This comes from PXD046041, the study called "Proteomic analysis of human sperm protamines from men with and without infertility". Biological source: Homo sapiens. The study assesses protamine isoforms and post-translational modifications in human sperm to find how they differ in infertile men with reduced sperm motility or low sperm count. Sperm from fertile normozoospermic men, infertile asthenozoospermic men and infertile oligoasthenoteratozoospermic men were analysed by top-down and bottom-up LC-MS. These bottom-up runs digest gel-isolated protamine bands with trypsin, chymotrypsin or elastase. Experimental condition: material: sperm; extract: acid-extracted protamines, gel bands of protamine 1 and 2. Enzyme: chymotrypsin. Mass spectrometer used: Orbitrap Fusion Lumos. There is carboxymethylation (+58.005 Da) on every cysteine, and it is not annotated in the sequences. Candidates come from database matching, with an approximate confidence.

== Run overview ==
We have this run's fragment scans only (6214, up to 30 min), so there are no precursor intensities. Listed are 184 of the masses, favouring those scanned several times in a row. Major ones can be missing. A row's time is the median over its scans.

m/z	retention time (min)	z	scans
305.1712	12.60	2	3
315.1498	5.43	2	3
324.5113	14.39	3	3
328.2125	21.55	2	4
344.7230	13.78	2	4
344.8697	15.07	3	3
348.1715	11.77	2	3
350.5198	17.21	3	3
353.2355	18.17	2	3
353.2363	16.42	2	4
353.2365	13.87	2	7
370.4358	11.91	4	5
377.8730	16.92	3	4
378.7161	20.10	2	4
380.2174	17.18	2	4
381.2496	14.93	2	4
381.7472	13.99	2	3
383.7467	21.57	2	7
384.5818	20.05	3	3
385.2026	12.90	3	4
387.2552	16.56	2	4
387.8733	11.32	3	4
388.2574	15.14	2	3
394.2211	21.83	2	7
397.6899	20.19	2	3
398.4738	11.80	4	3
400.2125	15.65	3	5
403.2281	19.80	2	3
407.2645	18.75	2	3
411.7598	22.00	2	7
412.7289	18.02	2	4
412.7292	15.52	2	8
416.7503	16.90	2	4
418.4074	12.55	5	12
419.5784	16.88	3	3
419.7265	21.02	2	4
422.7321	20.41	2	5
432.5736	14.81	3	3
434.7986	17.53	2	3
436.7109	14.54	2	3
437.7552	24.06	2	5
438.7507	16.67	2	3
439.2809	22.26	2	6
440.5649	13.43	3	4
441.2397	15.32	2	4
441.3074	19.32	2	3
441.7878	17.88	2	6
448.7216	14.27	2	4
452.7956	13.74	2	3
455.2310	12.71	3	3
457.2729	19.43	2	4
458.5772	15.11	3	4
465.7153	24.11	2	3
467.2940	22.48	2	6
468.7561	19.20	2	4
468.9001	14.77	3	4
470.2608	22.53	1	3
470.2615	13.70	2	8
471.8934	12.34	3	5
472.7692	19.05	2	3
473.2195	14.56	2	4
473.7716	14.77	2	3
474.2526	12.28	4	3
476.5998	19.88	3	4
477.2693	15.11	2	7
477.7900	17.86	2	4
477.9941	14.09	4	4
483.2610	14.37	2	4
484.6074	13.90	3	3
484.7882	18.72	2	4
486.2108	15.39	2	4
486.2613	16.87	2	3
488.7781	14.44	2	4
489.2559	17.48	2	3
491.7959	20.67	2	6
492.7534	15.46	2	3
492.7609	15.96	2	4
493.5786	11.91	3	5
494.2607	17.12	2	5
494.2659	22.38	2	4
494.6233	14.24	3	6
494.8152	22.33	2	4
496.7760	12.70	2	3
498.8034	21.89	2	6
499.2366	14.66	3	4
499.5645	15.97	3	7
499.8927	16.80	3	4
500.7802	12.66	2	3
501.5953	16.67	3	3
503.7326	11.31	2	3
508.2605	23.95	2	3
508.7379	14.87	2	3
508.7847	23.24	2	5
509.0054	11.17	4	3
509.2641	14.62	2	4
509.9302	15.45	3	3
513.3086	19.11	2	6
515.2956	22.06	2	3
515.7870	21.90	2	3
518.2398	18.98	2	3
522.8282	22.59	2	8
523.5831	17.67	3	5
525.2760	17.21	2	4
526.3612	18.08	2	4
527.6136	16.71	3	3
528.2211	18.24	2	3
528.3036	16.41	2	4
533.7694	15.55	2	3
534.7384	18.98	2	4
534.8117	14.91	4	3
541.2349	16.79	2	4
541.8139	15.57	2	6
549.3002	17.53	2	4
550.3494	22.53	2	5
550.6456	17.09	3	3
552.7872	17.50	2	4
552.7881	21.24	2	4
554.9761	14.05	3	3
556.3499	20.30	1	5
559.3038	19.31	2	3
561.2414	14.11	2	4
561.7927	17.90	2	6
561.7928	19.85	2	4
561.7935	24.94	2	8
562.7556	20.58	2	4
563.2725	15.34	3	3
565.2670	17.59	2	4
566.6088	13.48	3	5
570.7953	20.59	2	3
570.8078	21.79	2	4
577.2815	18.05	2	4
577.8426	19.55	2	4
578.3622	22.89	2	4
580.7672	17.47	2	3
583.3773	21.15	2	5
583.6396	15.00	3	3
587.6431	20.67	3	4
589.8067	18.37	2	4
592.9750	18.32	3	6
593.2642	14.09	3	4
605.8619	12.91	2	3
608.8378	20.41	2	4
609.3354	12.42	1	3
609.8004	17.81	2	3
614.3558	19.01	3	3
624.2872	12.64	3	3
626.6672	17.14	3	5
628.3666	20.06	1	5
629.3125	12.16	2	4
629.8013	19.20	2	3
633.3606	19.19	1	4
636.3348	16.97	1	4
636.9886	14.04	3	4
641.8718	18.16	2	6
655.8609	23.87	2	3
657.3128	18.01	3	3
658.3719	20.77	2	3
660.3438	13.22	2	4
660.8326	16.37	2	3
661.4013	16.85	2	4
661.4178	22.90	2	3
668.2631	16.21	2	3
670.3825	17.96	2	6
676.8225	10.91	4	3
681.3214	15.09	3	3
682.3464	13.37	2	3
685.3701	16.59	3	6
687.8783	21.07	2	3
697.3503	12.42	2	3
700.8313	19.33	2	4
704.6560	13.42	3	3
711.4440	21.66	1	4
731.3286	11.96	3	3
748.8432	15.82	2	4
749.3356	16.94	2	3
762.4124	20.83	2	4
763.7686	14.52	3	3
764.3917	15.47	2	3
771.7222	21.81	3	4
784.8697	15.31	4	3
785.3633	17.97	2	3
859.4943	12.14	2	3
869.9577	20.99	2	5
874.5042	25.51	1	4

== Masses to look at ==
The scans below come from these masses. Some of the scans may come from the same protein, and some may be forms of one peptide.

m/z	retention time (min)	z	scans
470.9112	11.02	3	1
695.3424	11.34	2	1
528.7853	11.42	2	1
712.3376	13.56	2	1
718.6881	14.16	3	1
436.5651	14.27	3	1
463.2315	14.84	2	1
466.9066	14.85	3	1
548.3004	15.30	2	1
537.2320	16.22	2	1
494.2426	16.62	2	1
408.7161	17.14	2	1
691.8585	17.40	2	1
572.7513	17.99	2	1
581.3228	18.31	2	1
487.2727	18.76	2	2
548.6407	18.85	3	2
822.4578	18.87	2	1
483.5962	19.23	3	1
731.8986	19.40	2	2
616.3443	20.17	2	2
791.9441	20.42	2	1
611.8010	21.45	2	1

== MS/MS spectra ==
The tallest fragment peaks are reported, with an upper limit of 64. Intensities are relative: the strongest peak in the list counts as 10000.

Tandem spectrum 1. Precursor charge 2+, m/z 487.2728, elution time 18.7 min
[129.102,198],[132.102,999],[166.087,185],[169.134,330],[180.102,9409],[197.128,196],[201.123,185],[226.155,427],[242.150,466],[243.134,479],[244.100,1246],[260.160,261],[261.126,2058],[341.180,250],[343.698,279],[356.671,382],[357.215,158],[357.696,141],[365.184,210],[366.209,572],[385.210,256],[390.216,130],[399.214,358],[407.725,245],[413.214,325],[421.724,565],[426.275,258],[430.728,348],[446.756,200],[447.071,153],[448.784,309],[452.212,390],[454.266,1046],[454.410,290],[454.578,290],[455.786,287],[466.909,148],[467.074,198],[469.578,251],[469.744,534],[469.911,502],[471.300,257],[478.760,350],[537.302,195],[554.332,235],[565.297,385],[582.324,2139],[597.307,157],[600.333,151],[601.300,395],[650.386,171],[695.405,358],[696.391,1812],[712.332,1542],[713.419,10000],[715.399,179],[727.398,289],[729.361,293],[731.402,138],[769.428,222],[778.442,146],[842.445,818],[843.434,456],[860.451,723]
Likeliest peptide: IM(ox)PKDIQL (prob. 99%)
Explained peaks: {"y1": 132.102, "b2-CH4SO": 197.128, "int(PK)": 226.155, "y2-H2O": 242.150, "y2-NH3": 243.134, "y2": 260.160, "b2": 261.126, "int(PKD)": 341.180, "y6^2": 357.215, "b6^2": 357.696, "b7-NH3^2": 413.214, "b7^2": 421.724, "y7^2": 430.728, "int(PKDI)": 454.266, "precursor-NH3^2": 478.760, "b5-CH4SO": 537.302, "int(PKDIQ)": 582.324, "b5": 601.300, "b6-CH4SO": 650.386, "y6-H2O": 695.405, "y6-NH3": 696.391, "y6": 713.419, "b7-CH4SO": 778.442, "b7": 842.445, "y7-NH3": 843.434, "y7": 860.451}

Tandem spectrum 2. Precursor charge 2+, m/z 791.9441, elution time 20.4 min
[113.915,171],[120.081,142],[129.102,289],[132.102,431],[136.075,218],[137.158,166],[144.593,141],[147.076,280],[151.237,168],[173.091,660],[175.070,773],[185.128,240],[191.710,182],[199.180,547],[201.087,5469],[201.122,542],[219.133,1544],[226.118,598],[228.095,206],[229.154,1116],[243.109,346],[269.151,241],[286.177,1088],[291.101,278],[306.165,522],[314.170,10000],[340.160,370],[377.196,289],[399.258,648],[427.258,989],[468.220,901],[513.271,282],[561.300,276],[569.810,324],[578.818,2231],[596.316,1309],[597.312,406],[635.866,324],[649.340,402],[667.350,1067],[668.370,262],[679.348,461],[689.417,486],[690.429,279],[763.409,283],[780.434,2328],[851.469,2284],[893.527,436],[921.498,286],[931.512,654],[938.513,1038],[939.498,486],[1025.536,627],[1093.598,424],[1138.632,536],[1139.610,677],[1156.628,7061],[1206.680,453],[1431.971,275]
Likeliest peptide: AEIIPQNQKAIASSL (prob. 99%)
Explained peaks: {"y1": 132.102, "int(SS-CO)": 147.076, "a2": 173.091, "int(SS)": 175.070, "int(AI)": 185.128, "b2": 201.087, "y2-H2O": 201.122, "y2": 219.133, "int(PQ)": 226.118, "int(QN)": 243.109, "a3": 286.177, "y3": 306.165, "b3": 314.170, "int(PQN)": 340.160, "a4": 399.258, "b4": 427.258, "int(PQNQ)": 468.220, "y11-H2O^2": 569.810, "y11^2": 578.818, "int(PQNQK)": 596.316, "int(PQNQKA)": 667.350, "y7": 689.417, "y9": 931.512, "b10": 1093.598, "y11-NH3": 1139.610, "y11": 1156.628, "b11": 1206.680}

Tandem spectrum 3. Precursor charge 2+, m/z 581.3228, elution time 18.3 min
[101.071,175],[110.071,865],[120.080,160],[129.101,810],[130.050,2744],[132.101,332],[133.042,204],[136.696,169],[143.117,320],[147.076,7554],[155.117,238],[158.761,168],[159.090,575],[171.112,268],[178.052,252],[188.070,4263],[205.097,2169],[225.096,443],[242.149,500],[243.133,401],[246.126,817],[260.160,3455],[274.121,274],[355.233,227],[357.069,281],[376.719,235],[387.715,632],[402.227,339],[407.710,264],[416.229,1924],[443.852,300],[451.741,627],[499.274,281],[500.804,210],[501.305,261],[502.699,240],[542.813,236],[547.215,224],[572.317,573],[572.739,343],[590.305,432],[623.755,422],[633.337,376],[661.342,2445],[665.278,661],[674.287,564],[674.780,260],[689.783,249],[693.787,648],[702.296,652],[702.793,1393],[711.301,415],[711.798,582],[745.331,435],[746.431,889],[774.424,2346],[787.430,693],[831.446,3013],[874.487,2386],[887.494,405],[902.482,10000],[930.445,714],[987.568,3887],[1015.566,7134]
Likeliest peptide: RFQSAAIGALQ (prob. 99%)
Explained peaks: {"Q immonium": 101.071, "F immonium": 120.080, "y1-NH3": 130.050, "int(IG-CO)": 143.117, "y1": 147.076, "int(IG)": 171.112, "y2-H2O": 242.149, "y2-NH3": 243.133, "y2": 260.160, "int(IGAL)": 355.233, "b7^2": 387.715, "b8-NH3^2": 407.710, "b8^2": 416.229, "b9^2": 451.741, "y5": 501.305, "precursor-H2O^2": 572.317, "b5": 590.305, "b6": 661.342, "a7": 746.431, "b7": 774.424, "b8": 831.446, "a9": 874.487, "b9": 902.482, "a10": 987.568, "b10": 1015.566}

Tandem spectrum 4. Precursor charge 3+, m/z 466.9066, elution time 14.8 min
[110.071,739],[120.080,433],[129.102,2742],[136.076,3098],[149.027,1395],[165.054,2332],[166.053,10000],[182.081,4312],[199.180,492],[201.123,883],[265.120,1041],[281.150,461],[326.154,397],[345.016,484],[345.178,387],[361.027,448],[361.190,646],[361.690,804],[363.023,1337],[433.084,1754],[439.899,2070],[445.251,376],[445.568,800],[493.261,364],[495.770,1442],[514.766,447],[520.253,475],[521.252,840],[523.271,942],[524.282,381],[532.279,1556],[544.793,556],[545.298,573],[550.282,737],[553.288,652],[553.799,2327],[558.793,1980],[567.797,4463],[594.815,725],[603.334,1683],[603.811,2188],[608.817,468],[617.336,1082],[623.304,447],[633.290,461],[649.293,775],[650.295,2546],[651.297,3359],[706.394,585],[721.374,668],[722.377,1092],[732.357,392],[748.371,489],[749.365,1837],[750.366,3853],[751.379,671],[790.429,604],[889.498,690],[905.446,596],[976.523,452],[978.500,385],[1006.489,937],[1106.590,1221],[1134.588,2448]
Likeliest peptide: KTDLRFQSSAVM(ox) (prob. 99%)
Explained peaks: {"F immonium": 120.080, "y1": 166.053, "y2-CH4SO": 201.123, "y2": 265.120, "b3": 345.178, "b7^2": 445.251, "b9-H2O^2": 523.271, "b9^2": 532.279, "b10-H2O^2": 558.793, "b10^2": 567.797, "b11-NH3^2": 608.817, "b11^2": 617.336, "b7": 889.498, "b8": 976.523, "a10": 1106.590, "b10": 1134.588}

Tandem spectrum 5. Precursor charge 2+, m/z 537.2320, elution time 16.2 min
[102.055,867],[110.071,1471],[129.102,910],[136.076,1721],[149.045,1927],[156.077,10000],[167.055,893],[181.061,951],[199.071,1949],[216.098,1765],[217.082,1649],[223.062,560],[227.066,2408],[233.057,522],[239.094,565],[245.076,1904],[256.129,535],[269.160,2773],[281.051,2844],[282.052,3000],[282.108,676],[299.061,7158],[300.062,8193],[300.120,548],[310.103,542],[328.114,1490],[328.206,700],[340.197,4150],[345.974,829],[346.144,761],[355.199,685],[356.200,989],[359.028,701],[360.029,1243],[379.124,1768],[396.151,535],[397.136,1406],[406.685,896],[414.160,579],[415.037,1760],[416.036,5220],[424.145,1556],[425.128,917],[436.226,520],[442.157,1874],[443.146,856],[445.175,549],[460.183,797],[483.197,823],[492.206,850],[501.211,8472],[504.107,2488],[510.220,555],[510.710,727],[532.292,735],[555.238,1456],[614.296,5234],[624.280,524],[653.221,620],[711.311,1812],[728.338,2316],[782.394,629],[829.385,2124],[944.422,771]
Likeliest peptide: EDTNLCAIH (prob. 99%)
Explained peaks: {"a1": 102.055, "H immonium": 110.071, "y1": 156.077, "int(TN)": 216.098, "a2": 217.082, "b2-H2O": 227.066, "int(CA)": 233.057, "b2": 245.076, "y2": 269.160, "b3-H2O": 328.114, "y3": 340.197, "int(LCA)": 346.144, "y7-NH3^2": 406.685, "b4-H2O": 442.157, "int(NLCA)": 460.183, "y4-H2O": 483.197, "y4": 501.211, "b5-H2O": 555.238, "y5": 614.296, "y6-NH3": 711.311, "y6": 728.338, "y7": 829.385}

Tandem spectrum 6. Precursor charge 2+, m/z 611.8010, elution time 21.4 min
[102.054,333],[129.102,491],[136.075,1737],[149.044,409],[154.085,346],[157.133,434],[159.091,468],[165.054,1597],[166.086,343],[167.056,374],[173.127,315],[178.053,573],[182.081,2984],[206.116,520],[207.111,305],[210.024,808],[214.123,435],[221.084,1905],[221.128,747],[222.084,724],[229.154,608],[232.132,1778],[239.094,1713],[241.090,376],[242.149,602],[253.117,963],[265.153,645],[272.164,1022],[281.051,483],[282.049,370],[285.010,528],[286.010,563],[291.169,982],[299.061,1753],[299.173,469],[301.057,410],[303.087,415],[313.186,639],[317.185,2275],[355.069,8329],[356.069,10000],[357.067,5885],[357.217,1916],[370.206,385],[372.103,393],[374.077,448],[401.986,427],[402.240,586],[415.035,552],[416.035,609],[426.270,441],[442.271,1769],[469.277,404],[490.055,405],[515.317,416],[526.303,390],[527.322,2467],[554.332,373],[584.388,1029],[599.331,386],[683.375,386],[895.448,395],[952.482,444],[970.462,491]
Likeliest peptide: AIGALQEASEAY (prob. 90%)
Explained peaks: {"E immonium": 102.054, "Y immonium": 136.075, "a2": 157.133, "y1": 182.081, "b3": 242.149, "y2": 253.117, "b4": 313.186, "b5": 426.270, "b6": 554.332, "b7": 683.375}

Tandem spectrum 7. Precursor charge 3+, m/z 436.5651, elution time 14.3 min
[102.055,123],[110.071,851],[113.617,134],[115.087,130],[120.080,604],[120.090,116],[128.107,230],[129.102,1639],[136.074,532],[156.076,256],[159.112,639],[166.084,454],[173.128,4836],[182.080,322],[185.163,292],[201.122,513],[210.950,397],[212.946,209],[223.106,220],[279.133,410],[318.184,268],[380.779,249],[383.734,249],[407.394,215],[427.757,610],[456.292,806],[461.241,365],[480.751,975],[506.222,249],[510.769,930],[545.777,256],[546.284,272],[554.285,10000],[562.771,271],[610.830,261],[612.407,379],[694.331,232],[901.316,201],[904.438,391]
Likeliest peptide: SISVARGGGRGSGF (prob. 99%)
Explained peaks: {"F immonium": 120.080, "y1": 166.084, "a2": 173.128, "b2": 201.122, "y2": 223.106, "y10^2": 461.241, "y11^2": 510.769, "y12-NH3^2": 545.777, "y12-NH3^2 13C": 546.284, "y12^2": 554.285, "y13^2": 610.830, "y8": 694.331, "y10-NH3": 904.438}

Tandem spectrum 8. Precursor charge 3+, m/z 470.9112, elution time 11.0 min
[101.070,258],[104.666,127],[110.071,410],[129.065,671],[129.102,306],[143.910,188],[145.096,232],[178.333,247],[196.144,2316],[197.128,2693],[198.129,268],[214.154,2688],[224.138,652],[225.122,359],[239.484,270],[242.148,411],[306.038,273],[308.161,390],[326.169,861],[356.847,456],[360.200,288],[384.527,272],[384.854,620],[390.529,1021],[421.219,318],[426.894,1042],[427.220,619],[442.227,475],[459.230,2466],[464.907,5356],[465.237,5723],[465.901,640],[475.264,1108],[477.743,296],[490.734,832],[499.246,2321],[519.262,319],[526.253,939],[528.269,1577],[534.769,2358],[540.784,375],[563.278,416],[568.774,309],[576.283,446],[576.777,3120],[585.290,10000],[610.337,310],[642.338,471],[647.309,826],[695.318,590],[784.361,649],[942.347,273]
Likeliest peptide: QITAGRHGDSVRN (prob. 99%)
Explained peaks: {"a1": 101.070, "H immonium": 110.071, "int(AG)": 129.065, "a2": 214.154, "b2-H2O": 224.138, "b2-NH3": 225.122, "b2": 242.148, "b3-NH3": 326.169, "y10^3": 356.847, "y11^3": 390.529, "precursor-H2O^3": 464.907, "precursor-NH3^3": 465.237, "y4": 475.264, "y9-NH3^2": 490.734, "y9^2": 499.246, "y10-NH3^2": 526.253, "y10^2": 534.769, "y11-H2O^2": 576.283, "y11-NH3^2": 576.777, "y11^2": 585.290, "b6-NH3": 610.337, "y6": 647.309, "y7": 784.361}

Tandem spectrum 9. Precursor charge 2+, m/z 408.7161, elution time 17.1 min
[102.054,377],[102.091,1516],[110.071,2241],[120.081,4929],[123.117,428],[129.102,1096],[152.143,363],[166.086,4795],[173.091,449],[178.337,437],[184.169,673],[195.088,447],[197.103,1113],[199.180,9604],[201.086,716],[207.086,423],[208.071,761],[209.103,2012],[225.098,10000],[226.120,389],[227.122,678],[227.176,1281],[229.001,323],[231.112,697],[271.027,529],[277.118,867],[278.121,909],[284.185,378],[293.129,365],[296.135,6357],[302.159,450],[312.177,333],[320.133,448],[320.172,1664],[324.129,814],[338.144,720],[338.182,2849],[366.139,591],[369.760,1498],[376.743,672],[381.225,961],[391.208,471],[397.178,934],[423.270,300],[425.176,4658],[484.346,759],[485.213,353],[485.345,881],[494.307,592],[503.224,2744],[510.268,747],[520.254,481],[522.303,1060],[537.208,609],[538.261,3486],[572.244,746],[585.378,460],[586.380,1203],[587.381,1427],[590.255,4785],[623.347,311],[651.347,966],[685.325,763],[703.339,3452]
Likeliest peptide: HSLIAEF (prob. 60%)
Explained peaks: {"E immonium": 102.054, "H immonium": 110.071, "F immonium": 120.081, "y1": 166.086, "a2": 197.103, "b2-H2O": 207.086, "b2": 225.098, "y2-H2O": 277.118, "b3-H2O": 320.172, "b3": 338.182, "a5": 494.307, "b5": 522.303, "a6": 623.347, "b6": 651.347}

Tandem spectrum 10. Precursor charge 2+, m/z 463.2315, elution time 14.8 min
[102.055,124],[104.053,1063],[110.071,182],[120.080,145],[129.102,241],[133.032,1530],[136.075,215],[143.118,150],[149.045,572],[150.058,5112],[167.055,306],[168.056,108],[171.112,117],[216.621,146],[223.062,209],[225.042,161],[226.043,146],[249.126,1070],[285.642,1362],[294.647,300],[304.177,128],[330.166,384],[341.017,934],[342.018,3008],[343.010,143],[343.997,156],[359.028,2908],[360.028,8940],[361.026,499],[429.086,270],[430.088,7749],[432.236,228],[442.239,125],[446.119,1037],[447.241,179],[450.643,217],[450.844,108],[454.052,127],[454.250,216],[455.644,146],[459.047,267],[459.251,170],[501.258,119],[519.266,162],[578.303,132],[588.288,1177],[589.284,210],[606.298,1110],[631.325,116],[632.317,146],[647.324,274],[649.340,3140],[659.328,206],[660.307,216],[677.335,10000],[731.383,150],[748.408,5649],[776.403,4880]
Likeliest peptide: RFQSSAVM (prob. 99%)
Explained peaks: {"M immonium": 104.053, "F immonium": 120.080, "y1": 150.058, "y2": 249.126, "b5-H2O^2": 294.647, "b2": 304.177, "b6-H2O^2": 330.166, "b3": 432.236, "b4-H2O": 501.258, "b4": 519.266, "a5": 578.303, "b5-H2O": 588.288, "b5": 606.298, "a6": 649.340, "b6-H2O": 659.328, "b6-NH3": 660.307, "b6": 677.335, "a7": 748.408, "b7": 776.403}

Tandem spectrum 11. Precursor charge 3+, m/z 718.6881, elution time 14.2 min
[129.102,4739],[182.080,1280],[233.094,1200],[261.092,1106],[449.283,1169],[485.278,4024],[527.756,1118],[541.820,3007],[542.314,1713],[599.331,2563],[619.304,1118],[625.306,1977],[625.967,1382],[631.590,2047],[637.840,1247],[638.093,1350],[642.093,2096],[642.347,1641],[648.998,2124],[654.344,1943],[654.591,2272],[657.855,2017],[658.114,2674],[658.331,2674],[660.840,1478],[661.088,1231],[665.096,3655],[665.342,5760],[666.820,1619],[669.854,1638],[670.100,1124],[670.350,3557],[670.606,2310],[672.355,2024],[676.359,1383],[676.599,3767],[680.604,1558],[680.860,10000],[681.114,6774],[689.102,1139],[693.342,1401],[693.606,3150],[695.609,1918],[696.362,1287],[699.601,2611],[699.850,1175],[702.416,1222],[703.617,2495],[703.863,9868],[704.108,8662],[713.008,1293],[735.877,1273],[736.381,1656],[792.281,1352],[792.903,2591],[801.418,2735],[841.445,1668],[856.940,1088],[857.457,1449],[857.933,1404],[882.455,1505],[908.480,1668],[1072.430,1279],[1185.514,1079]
Likeliest peptide: ARKEINEKIDGSENKCVY (prob. 90%)
Explained peaks: {"y1": 182.080, "b4": 485.278, "b9^2": 541.820, "b10^2": 599.331, "precursor-NH3^3": 713.008, "b13^2": 735.877, "b13^2 13C": 736.381, "b14^2": 792.903, "b7": 841.445, "b15^2": 856.940, "y9": 1072.430, "y10": 1185.514}

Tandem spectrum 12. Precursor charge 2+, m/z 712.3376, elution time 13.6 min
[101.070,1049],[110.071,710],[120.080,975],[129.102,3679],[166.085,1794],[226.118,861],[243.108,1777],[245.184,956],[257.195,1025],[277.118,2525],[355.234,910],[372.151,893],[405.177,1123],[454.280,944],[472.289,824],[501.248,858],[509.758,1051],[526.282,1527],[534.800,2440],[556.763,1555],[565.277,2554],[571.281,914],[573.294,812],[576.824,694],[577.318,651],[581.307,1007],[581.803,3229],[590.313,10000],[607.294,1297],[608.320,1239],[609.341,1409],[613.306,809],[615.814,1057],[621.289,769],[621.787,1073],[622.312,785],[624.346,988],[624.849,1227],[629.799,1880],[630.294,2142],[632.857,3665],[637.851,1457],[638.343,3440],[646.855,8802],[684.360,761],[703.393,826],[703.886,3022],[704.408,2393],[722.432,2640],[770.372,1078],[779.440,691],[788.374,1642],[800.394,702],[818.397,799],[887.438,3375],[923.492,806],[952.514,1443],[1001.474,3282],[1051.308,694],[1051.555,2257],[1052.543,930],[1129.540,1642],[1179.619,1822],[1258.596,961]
Likeliest peptide: KKTGDEEVNQEF (prob. 99%)
Explained peaks: {"Q immonium": 101.070, "F immonium": 120.080, "y1": 166.085, "b2": 257.195, "y2-H2O": 277.118, "int(NQE)": 372.151, "y3-H2O": 405.177, "b9^2": 501.248, "b10-NH3^2": 556.763, "b10^2": 565.277, "b11-NH3^2": 621.289, "b11-NH3^2 13C": 621.787, "b11^2": 629.799, "b7-H2O": 770.372, "b7": 788.374, "b8": 887.438, "b9": 1001.474, "b10": 1129.540, "b11": 1258.596}

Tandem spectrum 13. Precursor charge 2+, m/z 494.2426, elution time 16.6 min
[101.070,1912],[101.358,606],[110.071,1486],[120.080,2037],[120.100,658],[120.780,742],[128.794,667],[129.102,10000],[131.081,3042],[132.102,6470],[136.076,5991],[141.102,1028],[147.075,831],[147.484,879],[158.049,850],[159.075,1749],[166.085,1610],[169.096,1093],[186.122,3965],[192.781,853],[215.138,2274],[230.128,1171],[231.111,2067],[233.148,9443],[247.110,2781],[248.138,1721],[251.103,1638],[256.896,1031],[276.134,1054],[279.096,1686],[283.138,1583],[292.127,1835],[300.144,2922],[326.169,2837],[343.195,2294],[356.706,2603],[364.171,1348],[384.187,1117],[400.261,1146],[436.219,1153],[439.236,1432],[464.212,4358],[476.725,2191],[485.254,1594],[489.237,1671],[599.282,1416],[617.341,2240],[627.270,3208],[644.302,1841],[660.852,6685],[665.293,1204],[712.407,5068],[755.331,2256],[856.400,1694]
Likeliest peptide: GKDYYQTL (prob. 99%)
Explained peaks: {"Q immonium": 101.070, "y1": 132.102, "Y immonium": 136.076, "b2-NH3": 169.096, "b2": 186.122, "y2-H2O": 215.138, "y2": 233.148, "b3-H2O": 283.138, "y3-H2O": 343.195, "a4": 436.219, "b4": 464.212, "a5": 599.282, "b5": 627.270, "b6": 755.331}

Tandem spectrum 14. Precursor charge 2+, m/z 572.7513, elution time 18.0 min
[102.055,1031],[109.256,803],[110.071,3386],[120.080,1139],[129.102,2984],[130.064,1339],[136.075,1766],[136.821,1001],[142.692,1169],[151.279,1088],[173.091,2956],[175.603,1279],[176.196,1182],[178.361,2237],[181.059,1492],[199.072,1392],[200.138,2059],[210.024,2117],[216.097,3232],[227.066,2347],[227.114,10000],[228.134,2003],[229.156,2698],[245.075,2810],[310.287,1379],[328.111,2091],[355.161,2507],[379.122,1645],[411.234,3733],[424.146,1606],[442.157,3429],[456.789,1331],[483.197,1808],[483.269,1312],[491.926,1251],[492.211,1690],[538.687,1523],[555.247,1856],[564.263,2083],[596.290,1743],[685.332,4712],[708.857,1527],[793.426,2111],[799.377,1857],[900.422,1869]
Against scan 5, this peptide measures about 71.04 Da heavier. Recurring here: scan 5's b2. Moved by the same mass: scan 5's y1 to 227.114 (y2 here), y3 to 411.234 (y4 here), y5 to 685.332 (y6 here), y6 to 799.377 (y7 here), y7 to 900.422 (y8 here).
Likeliest peptide: EDTNLCAIHA (prob. 99%)
Explained peaks: {"a1": 102.055, "H immonium": 110.071, "int(NL-CO)": 200.138, "int(TN)": 216.097, "b2-H2O": 227.066, "y2": 227.114, "int(NL)": 228.134, "b2": 245.075, "b3-H2O": 328.111, "y4": 411.234, "b4-H2O": 442.157, "int(CAIH)": 483.197, "y6": 685.332, "y7": 799.377, "y8": 900.422}

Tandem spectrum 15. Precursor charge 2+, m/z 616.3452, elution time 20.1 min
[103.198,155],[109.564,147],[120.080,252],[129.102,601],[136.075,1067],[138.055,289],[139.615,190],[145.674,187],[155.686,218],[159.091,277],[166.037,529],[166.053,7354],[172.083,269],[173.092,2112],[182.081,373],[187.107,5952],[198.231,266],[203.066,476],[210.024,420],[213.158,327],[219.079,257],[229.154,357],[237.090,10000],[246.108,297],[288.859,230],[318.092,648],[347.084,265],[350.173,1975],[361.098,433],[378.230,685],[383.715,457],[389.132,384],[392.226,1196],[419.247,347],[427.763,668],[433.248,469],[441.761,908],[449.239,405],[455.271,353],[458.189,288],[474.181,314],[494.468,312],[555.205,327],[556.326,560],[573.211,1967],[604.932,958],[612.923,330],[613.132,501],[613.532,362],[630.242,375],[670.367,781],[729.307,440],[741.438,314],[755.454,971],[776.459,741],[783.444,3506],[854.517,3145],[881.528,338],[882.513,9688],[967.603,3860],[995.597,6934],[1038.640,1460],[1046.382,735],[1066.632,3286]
Likeliest peptide: ANRLTNLVIAM(ox) (prob. 99%)
Explained peaks: {"y1": 166.053, "y2-CH4SO": 173.092, "int(LV)": 213.158, "y2-H2O": 219.079, "y2": 237.090, "y3": 350.173, "b7-NH3^2": 383.715, "b7^2": 392.226, "b8-NH3^2": 433.248, "b8^2": 441.761, "y4": 449.239, "b4": 455.271, "b6": 670.367, "a7": 755.454, "b7": 783.444, "a8": 854.517, "b8": 882.513, "a9": 967.603, "b9": 995.597, "a10": 1038.640, "b10": 1066.632}

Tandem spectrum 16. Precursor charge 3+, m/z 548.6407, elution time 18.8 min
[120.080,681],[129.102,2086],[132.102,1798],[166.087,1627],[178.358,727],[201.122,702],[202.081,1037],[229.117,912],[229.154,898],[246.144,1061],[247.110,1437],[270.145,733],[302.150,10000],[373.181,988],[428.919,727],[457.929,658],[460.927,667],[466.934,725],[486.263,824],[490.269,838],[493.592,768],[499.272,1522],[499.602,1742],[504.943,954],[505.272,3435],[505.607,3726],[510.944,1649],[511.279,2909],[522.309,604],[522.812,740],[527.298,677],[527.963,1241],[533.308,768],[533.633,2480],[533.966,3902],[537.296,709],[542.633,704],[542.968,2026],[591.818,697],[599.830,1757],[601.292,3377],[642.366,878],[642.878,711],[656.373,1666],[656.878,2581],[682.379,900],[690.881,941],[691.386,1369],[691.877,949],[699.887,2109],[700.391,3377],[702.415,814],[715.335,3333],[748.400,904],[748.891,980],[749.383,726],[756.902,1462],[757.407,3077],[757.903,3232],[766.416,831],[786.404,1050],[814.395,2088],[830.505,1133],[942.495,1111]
Likeliest peptide: RSEIDNVKKQISNL (prob. 99%)
Explained peaks: {"y1": 132.102, "y2-NH3": 229.117, "y2": 246.144, "b3": 373.181, "b4": 486.263, "y9^2": 522.309, "y9^2 13C": 522.812, "precursor-H2O^3": 542.633, "precursor-NH3^3": 542.968, "b10^2": 599.830, "b5": 601.292, "b11^2": 656.373, "b11^2 13C": 656.878, "b12-H2O^2": 690.881, "b12-H2O^2 13C": 691.386, "y12-H2O^2": 691.877, "b12^2": 699.887, "b12^2 13C": 700.391, "y6": 702.415, "b6": 715.335, "b13-NH3^2": 748.400, "b13^2": 756.902, "a7": 786.404, "b7": 814.395, "y7": 830.505, "b8": 942.495}

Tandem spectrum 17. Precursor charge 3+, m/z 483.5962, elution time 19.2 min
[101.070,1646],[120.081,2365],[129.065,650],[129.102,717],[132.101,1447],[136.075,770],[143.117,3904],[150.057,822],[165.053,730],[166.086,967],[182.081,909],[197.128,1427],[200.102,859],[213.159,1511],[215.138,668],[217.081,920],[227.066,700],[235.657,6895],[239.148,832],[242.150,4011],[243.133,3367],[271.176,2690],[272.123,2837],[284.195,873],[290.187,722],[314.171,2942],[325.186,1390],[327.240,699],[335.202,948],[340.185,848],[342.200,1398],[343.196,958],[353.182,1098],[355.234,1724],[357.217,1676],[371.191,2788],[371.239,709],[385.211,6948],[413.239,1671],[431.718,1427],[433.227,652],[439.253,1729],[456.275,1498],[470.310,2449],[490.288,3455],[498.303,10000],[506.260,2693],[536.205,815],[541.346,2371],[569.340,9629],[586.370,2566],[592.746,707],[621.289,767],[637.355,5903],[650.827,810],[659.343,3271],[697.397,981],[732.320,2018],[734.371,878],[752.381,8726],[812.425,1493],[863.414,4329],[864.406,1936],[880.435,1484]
Likeliest peptide: VREIAQDFK(me)TDL (prob. 70%); else VREIAQDFKTD(me)L (prob. 15%)
Explained peaks (top candidate): {"Q immonium": 101.070, "b2-NH3^2": 120.081, "y1": 132.101, "int(AQ)": 200.102, "int(EI-CO)": 215.138, "int(TD)": 217.081, "b2-NH3": 239.148, "int(EI)": 243.133, "int(FK(me))": 290.187, "int(EIA)": 314.171, "y7-H2O^2": 431.718, "a4": 470.310, "y4": 490.288, "b4": 498.303, "int(DFK(me)T)": 506.260, "a5": 541.346, "b5": 569.340, "y5": 637.355, "b11-NH3^2": 650.827, "b11^2": 659.343, "b6": 697.397, "y6-H2O": 734.371, "y6": 752.381, "b7": 812.425, "y7-NH3": 863.414, "y7": 880.435}

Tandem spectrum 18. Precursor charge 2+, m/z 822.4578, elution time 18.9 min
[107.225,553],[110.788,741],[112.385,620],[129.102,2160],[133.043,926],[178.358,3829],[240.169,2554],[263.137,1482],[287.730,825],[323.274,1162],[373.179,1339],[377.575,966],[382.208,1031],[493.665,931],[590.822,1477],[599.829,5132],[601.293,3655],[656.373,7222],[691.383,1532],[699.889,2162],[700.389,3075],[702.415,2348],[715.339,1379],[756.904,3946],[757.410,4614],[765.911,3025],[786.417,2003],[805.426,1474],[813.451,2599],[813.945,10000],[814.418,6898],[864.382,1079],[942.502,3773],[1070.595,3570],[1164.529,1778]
The same neutral mass as scan 16, at another charge and at about the same time. Shared peaks include scan 16's b5, b6, b8, b10^2, b11^2, b12^2, b13^2 and y6.
Likeliest peptide: RSEIDNVKKQISNL (prob. 99%)
Explained peaks: {"b3": 373.179, "b10-H2O^2": 590.822, "b10^2": 599.829, "b5": 601.293, "b11^2": 656.373, "b12-NH3^2": 691.383, "b12^2": 699.889, "b12^2 13C": 700.389, "y6": 702.415, "b6": 715.339, "b13^2": 756.904, "b13^2 13C": 757.410, "precursor-H2O^2": 813.451, "precursor-NH3^2": 813.945, "b8": 942.502, "b9": 1070.595}

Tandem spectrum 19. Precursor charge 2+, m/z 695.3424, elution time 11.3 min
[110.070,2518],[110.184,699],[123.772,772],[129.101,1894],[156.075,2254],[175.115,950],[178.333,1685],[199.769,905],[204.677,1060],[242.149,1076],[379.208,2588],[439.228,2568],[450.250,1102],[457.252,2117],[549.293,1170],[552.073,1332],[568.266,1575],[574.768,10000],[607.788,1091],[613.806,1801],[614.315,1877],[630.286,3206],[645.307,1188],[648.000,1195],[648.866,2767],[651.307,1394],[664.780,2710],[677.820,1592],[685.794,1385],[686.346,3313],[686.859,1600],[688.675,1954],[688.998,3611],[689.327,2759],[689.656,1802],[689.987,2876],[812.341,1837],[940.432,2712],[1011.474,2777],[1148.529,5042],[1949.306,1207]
Likeliest peptide: IQHAKEDETRY (prob. 99%)
Explained peaks: {"H immonium": 110.070, "b2": 242.149, "b3": 379.208, "y3": 439.228, "y4": 568.266, "y9^2": 574.768, "y10-NH3^2": 630.286, "y6": 812.341, "y7": 940.432, "y8": 1011.474, "y9": 1148.529}

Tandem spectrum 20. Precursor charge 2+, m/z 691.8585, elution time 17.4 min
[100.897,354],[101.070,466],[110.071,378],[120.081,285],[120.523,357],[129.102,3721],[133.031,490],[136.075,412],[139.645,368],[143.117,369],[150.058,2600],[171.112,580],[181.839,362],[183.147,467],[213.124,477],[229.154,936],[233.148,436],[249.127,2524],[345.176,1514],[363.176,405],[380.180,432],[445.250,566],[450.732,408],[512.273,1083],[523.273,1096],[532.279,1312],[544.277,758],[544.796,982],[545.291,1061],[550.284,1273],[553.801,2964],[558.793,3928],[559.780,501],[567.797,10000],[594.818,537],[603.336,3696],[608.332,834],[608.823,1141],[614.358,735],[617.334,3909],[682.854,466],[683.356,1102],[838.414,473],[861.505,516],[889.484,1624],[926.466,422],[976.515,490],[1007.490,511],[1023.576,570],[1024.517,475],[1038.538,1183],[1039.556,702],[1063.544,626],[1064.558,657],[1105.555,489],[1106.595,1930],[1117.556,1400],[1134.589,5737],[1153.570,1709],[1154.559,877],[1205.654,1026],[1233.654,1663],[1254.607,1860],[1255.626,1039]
Relative to scan 4, the neutral mass is about 16.00 Da lighter. Shared peaks include that scan's b3, b7, b7^2, b8, b9^2, b10, b10^2 and b11^2. Shifted by that mass: that scan's y1 to 150.058, y2 to 249.127.
Likeliest peptide: KTDLRFQSSAVM (prob. 99%)
Explained peaks: {"Q immonium": 101.070, "F immonium": 120.081, "int(AV-CO)": 143.117, "y1": 150.058, "int(AV)": 171.112, "b2-NH3": 213.124, "y2": 249.127, "b3": 345.176, "b7^2": 445.250, "b9-H2O^2": 523.273, "b9^2": 532.279, "b10-H2O^2": 558.793, "b10^2": 567.797, "b11-H2O^2": 608.332, "b11-NH3^2": 608.823, "b5": 614.358, "b11^2": 617.334, "precursor-H2O^2": 682.854, "b7": 889.484, "b8": 976.515, "y9": 1038.538, "b9": 1063.544, "a10": 1106.595, "b10-NH3": 1117.556, "b10": 1134.589, "y10": 1153.570, "a11": 1205.654, "b11": 1233.654, "y11": 1254.607}

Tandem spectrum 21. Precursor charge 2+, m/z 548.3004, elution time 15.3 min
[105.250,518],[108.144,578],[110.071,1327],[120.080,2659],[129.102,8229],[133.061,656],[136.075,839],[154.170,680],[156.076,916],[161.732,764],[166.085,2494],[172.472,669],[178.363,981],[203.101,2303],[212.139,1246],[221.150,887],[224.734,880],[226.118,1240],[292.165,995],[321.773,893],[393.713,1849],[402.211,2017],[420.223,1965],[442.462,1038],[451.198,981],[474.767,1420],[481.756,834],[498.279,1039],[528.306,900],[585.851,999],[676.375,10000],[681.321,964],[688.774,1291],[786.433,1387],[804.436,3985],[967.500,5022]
Likeliest peptide: KYQPASVRF (prob. 99%)
Explained peaks: {"F immonium": 120.080, "Y immonium": 136.075, "y1": 166.085, "int(QP)": 226.118, "b2": 292.165, "y7-H2O^2": 393.713, "b3-H2O": 402.211, "b3": 420.223, "y6": 676.375, "y7": 804.436, "y8": 967.500}

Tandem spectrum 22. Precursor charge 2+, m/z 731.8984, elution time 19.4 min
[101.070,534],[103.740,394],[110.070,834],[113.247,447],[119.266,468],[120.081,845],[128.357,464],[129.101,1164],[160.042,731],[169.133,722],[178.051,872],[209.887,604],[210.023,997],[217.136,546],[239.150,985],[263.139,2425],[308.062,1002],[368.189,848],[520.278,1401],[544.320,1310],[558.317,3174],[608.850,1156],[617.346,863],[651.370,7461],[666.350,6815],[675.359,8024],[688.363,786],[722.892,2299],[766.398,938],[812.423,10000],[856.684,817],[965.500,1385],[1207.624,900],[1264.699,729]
Likeliest peptide: VREIAQDFK(me2)TDL (prob. 85%)
Explained peaks: {"Q immonium": 101.070, "F immonium": 120.081, "b2-NH3": 239.150, "b3-NH3": 368.189, "int(DFK(me2)T)": 520.278, "b9^2": 558.317, "b10^2": 608.850, "y5": 651.370, "b11^2": 666.350, "precursor-H2O^2": 722.892, "y6": 766.398, "b7": 812.423, "y8": 965.500, "y10": 1207.624}

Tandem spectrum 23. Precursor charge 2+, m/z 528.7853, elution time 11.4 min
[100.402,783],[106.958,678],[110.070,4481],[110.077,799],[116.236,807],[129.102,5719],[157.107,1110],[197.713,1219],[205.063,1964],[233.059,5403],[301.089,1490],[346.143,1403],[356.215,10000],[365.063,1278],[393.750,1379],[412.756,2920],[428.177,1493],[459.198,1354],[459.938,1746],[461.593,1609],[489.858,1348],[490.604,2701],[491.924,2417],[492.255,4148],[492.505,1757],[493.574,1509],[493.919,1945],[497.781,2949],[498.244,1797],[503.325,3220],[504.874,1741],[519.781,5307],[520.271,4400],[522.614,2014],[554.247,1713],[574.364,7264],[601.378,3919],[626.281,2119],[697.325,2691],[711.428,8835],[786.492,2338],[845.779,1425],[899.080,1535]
Likeliest peptide: CAIHAKRVT (prob. 99%)
Explained peaks: {"H immonium": 110.070, "a2": 205.063, "b2": 233.059, "b3": 346.143, "y6^2": 356.215, "y7^2": 412.756, "y4": 503.325, "precursor-H2O^2": 519.781, "precursor-NH3^2": 520.271, "b5": 554.247, "y5": 574.364, "y6": 711.428}

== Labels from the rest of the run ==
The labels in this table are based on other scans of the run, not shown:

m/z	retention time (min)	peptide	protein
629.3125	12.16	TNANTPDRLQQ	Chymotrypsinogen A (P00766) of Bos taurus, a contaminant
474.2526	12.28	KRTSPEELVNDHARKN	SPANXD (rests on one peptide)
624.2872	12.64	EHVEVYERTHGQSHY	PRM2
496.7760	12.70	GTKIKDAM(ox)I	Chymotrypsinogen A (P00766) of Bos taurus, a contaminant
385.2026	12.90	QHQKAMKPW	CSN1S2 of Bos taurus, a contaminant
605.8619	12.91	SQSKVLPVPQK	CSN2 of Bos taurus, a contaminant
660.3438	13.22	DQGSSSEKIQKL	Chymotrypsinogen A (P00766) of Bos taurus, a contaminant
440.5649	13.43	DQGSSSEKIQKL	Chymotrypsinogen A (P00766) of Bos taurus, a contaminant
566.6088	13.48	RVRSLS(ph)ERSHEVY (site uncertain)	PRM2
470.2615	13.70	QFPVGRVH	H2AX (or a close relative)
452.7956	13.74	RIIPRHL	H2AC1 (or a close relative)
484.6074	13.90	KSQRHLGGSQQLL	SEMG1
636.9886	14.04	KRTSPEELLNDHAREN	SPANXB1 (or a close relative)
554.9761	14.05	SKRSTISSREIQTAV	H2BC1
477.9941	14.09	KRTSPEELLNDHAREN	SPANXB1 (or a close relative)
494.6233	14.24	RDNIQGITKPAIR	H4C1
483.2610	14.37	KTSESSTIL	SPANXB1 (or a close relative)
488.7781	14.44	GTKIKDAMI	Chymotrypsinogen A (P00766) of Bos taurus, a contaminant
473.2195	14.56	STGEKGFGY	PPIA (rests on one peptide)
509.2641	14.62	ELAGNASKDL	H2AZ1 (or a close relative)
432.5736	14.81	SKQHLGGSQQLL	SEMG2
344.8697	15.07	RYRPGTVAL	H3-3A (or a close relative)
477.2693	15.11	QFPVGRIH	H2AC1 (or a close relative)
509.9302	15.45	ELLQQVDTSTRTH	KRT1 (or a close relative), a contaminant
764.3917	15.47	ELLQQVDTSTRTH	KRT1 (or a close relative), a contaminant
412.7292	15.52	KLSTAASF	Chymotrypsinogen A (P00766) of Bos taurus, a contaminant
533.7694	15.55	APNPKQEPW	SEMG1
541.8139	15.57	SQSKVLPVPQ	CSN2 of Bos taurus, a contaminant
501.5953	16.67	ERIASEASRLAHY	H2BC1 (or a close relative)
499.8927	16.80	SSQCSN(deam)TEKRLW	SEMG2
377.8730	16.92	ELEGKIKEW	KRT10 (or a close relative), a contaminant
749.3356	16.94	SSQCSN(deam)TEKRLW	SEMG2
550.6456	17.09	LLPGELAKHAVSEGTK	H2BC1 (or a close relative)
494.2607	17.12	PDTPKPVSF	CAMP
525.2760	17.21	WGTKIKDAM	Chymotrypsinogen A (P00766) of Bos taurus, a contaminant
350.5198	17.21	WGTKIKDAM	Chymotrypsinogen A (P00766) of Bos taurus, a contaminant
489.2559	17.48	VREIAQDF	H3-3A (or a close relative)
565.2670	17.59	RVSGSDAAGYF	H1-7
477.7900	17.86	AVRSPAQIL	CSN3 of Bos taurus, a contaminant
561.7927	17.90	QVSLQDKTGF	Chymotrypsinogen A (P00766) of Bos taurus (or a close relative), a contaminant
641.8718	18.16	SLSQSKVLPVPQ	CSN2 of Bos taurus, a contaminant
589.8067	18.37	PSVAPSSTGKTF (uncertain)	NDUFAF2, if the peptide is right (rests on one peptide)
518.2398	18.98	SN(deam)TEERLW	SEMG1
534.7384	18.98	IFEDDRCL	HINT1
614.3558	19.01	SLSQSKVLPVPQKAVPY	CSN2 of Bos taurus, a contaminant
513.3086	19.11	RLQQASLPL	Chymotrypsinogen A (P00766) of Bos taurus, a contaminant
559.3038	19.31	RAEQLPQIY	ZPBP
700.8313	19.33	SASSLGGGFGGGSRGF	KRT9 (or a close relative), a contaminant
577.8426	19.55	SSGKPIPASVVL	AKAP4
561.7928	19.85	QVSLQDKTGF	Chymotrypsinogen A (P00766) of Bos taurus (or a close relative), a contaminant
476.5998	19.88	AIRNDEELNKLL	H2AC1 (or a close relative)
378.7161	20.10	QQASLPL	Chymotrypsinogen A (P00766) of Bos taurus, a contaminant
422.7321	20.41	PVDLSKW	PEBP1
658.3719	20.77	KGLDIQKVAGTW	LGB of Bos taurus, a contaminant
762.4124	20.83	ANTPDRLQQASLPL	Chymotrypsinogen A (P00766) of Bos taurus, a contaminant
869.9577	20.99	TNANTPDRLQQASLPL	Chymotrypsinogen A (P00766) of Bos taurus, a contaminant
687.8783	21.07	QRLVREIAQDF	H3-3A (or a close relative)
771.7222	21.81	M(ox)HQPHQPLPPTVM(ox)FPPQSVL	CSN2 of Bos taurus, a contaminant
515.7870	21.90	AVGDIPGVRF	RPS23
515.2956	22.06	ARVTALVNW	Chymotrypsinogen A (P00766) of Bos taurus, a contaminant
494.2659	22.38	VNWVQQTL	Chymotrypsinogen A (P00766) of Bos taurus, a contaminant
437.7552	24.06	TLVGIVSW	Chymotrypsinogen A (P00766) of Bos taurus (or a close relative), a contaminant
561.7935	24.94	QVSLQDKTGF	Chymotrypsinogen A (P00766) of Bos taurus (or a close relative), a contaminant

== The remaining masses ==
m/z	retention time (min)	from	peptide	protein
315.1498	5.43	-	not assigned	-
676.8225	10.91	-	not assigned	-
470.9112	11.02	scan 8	QITAGRHGDSVRN	KRT1 (or a close relative), a contaminant
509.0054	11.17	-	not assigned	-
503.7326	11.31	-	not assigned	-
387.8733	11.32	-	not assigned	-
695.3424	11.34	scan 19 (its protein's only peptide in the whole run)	IQHAKEDETRY	TFAM (rests on one peptide)
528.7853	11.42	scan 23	CAIHAKRVT	H3-3A (or a close relative)
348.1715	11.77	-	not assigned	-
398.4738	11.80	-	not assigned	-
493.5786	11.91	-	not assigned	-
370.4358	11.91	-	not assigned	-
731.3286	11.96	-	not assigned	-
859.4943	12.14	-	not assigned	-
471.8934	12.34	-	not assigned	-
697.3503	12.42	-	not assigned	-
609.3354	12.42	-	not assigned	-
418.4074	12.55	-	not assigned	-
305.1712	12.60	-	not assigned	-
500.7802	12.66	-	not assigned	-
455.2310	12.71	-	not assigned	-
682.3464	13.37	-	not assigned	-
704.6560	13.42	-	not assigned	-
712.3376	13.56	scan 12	KKTGDEEVNQEF	MLF1
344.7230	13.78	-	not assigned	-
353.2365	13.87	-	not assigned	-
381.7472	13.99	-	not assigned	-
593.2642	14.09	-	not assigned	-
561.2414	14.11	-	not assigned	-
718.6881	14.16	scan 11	ARKEINEKIDGSENKCVY	AKAP3
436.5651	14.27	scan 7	SISVARGGGRGSGF	KRT1 (or a close relative), a contaminant
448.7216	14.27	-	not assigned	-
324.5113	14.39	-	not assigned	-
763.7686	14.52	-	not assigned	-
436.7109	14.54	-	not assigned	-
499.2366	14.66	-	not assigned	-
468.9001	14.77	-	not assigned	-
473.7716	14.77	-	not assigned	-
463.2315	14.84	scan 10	RFQSSAVM	H3C1 (or a close relative)
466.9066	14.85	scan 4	KTDLRFQSSAVM(ox)	H3C1 (or a close relative)
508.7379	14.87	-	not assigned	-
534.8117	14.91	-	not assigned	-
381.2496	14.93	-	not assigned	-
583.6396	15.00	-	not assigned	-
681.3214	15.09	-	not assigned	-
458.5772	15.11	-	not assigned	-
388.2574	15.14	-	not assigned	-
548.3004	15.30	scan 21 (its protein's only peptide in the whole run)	KYQPASVRF	SAXO1 (rests on one peptide)
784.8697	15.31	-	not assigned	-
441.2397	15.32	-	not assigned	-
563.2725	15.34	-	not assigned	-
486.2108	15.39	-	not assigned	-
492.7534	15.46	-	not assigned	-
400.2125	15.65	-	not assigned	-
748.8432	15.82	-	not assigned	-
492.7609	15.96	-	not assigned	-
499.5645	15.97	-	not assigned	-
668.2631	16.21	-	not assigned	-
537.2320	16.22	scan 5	EDTNLCAIH	H3-3A (or a close relative)
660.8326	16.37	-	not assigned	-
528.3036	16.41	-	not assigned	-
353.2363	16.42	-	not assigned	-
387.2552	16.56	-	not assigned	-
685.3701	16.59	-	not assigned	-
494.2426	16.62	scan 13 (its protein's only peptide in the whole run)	GKDYYQTL	DNAJB1 (rests on one peptide)
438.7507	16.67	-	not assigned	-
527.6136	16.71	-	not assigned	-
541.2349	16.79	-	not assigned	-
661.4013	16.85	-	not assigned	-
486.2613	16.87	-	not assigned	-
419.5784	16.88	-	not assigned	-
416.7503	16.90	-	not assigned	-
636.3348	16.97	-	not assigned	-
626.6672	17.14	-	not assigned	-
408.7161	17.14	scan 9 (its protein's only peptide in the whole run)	HSLIAEF (uncertain)	SAMD9 (or a close relative), if the peptide is right (rests on one peptide)
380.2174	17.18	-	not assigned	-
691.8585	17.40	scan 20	KTDLRFQSSAVM	H3C1 (or a close relative)
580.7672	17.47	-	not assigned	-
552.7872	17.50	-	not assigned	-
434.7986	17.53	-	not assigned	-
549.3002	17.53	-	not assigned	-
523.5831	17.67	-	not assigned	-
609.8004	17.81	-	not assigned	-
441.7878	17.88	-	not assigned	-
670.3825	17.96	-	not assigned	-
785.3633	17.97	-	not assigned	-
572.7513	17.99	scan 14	EDTNLCAIHA	H3-3A (or a close relative)
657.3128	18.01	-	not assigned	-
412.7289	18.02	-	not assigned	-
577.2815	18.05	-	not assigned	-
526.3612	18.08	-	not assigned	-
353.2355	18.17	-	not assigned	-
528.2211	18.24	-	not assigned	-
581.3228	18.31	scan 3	RFQSAAIGALQ	H3-3A (or a close relative)
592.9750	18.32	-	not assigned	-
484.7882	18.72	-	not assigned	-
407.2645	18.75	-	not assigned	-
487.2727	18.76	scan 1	IM(ox)PKDIQL	H3-3A (or a close relative)
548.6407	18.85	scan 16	RSEIDNVKKQISNL	KRT1 (or a close relative), a contaminant
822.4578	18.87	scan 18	RSEIDNVKKQISNL	KRT1 (or a close relative), a contaminant
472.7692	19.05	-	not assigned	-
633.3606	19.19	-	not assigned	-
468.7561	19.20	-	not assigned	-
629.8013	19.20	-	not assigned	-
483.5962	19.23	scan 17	VREIAQDFK(me)TDL (site uncertain)	H3-3A (or a close relative)
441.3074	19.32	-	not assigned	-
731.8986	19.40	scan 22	VREIAQDFK(me2)TDL	H3-3A (or a close relative)
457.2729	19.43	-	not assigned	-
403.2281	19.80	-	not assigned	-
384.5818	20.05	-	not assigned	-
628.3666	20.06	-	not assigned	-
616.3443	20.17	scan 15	ANRLTNLVIAM(ox)	AKAP3
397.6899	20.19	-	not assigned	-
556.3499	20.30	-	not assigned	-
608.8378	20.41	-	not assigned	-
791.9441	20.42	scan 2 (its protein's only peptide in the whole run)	AEIIPQNQKAIASSL	ATP5PD (rests on one peptide)
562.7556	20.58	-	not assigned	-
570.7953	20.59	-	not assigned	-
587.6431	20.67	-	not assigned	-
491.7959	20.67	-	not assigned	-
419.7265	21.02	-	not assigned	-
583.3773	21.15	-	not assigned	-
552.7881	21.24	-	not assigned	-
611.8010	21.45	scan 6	AIGALQEASEAY	H3-3A (or a close relative)
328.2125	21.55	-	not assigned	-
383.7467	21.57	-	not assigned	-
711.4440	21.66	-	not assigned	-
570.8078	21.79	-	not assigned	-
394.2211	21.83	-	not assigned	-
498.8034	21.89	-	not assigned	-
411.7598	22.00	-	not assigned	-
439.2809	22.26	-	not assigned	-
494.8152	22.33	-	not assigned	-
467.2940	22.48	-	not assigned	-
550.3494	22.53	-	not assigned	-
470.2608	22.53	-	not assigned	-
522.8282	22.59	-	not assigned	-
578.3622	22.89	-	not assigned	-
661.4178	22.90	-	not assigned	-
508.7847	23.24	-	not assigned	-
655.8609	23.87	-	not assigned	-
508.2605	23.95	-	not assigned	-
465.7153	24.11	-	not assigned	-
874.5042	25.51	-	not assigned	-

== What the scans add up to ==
- Scans 1, 3, 5, 6, 14, 17, 22 and 23: 7 peptides of Histone H3.3 (H3-3A, P84243). These scans cover residues 72-100 and 106-127 of its 136 residues. Each could also come from a close relative.
- Scans 4, 10 and 20: 2 peptides of Histone H3.1 (H3C1, P68431). These scans cover residues 80-91 of its 136 residues. Each could also come from a close relative.
- Scans 7, 8, 16 and 18: 3 peptides of Keratin, type II cytoskeletal 1 (KRT1, P04264), a common contaminant. These scans cover residues 77-90, 381-393 and 409-422 of its 644 residues.
- Scans 11 and 15: 2 peptides of A-kinase anchor protein 3 (AKAP3, O75969). These scans cover residues 128-156 of its 853 residues.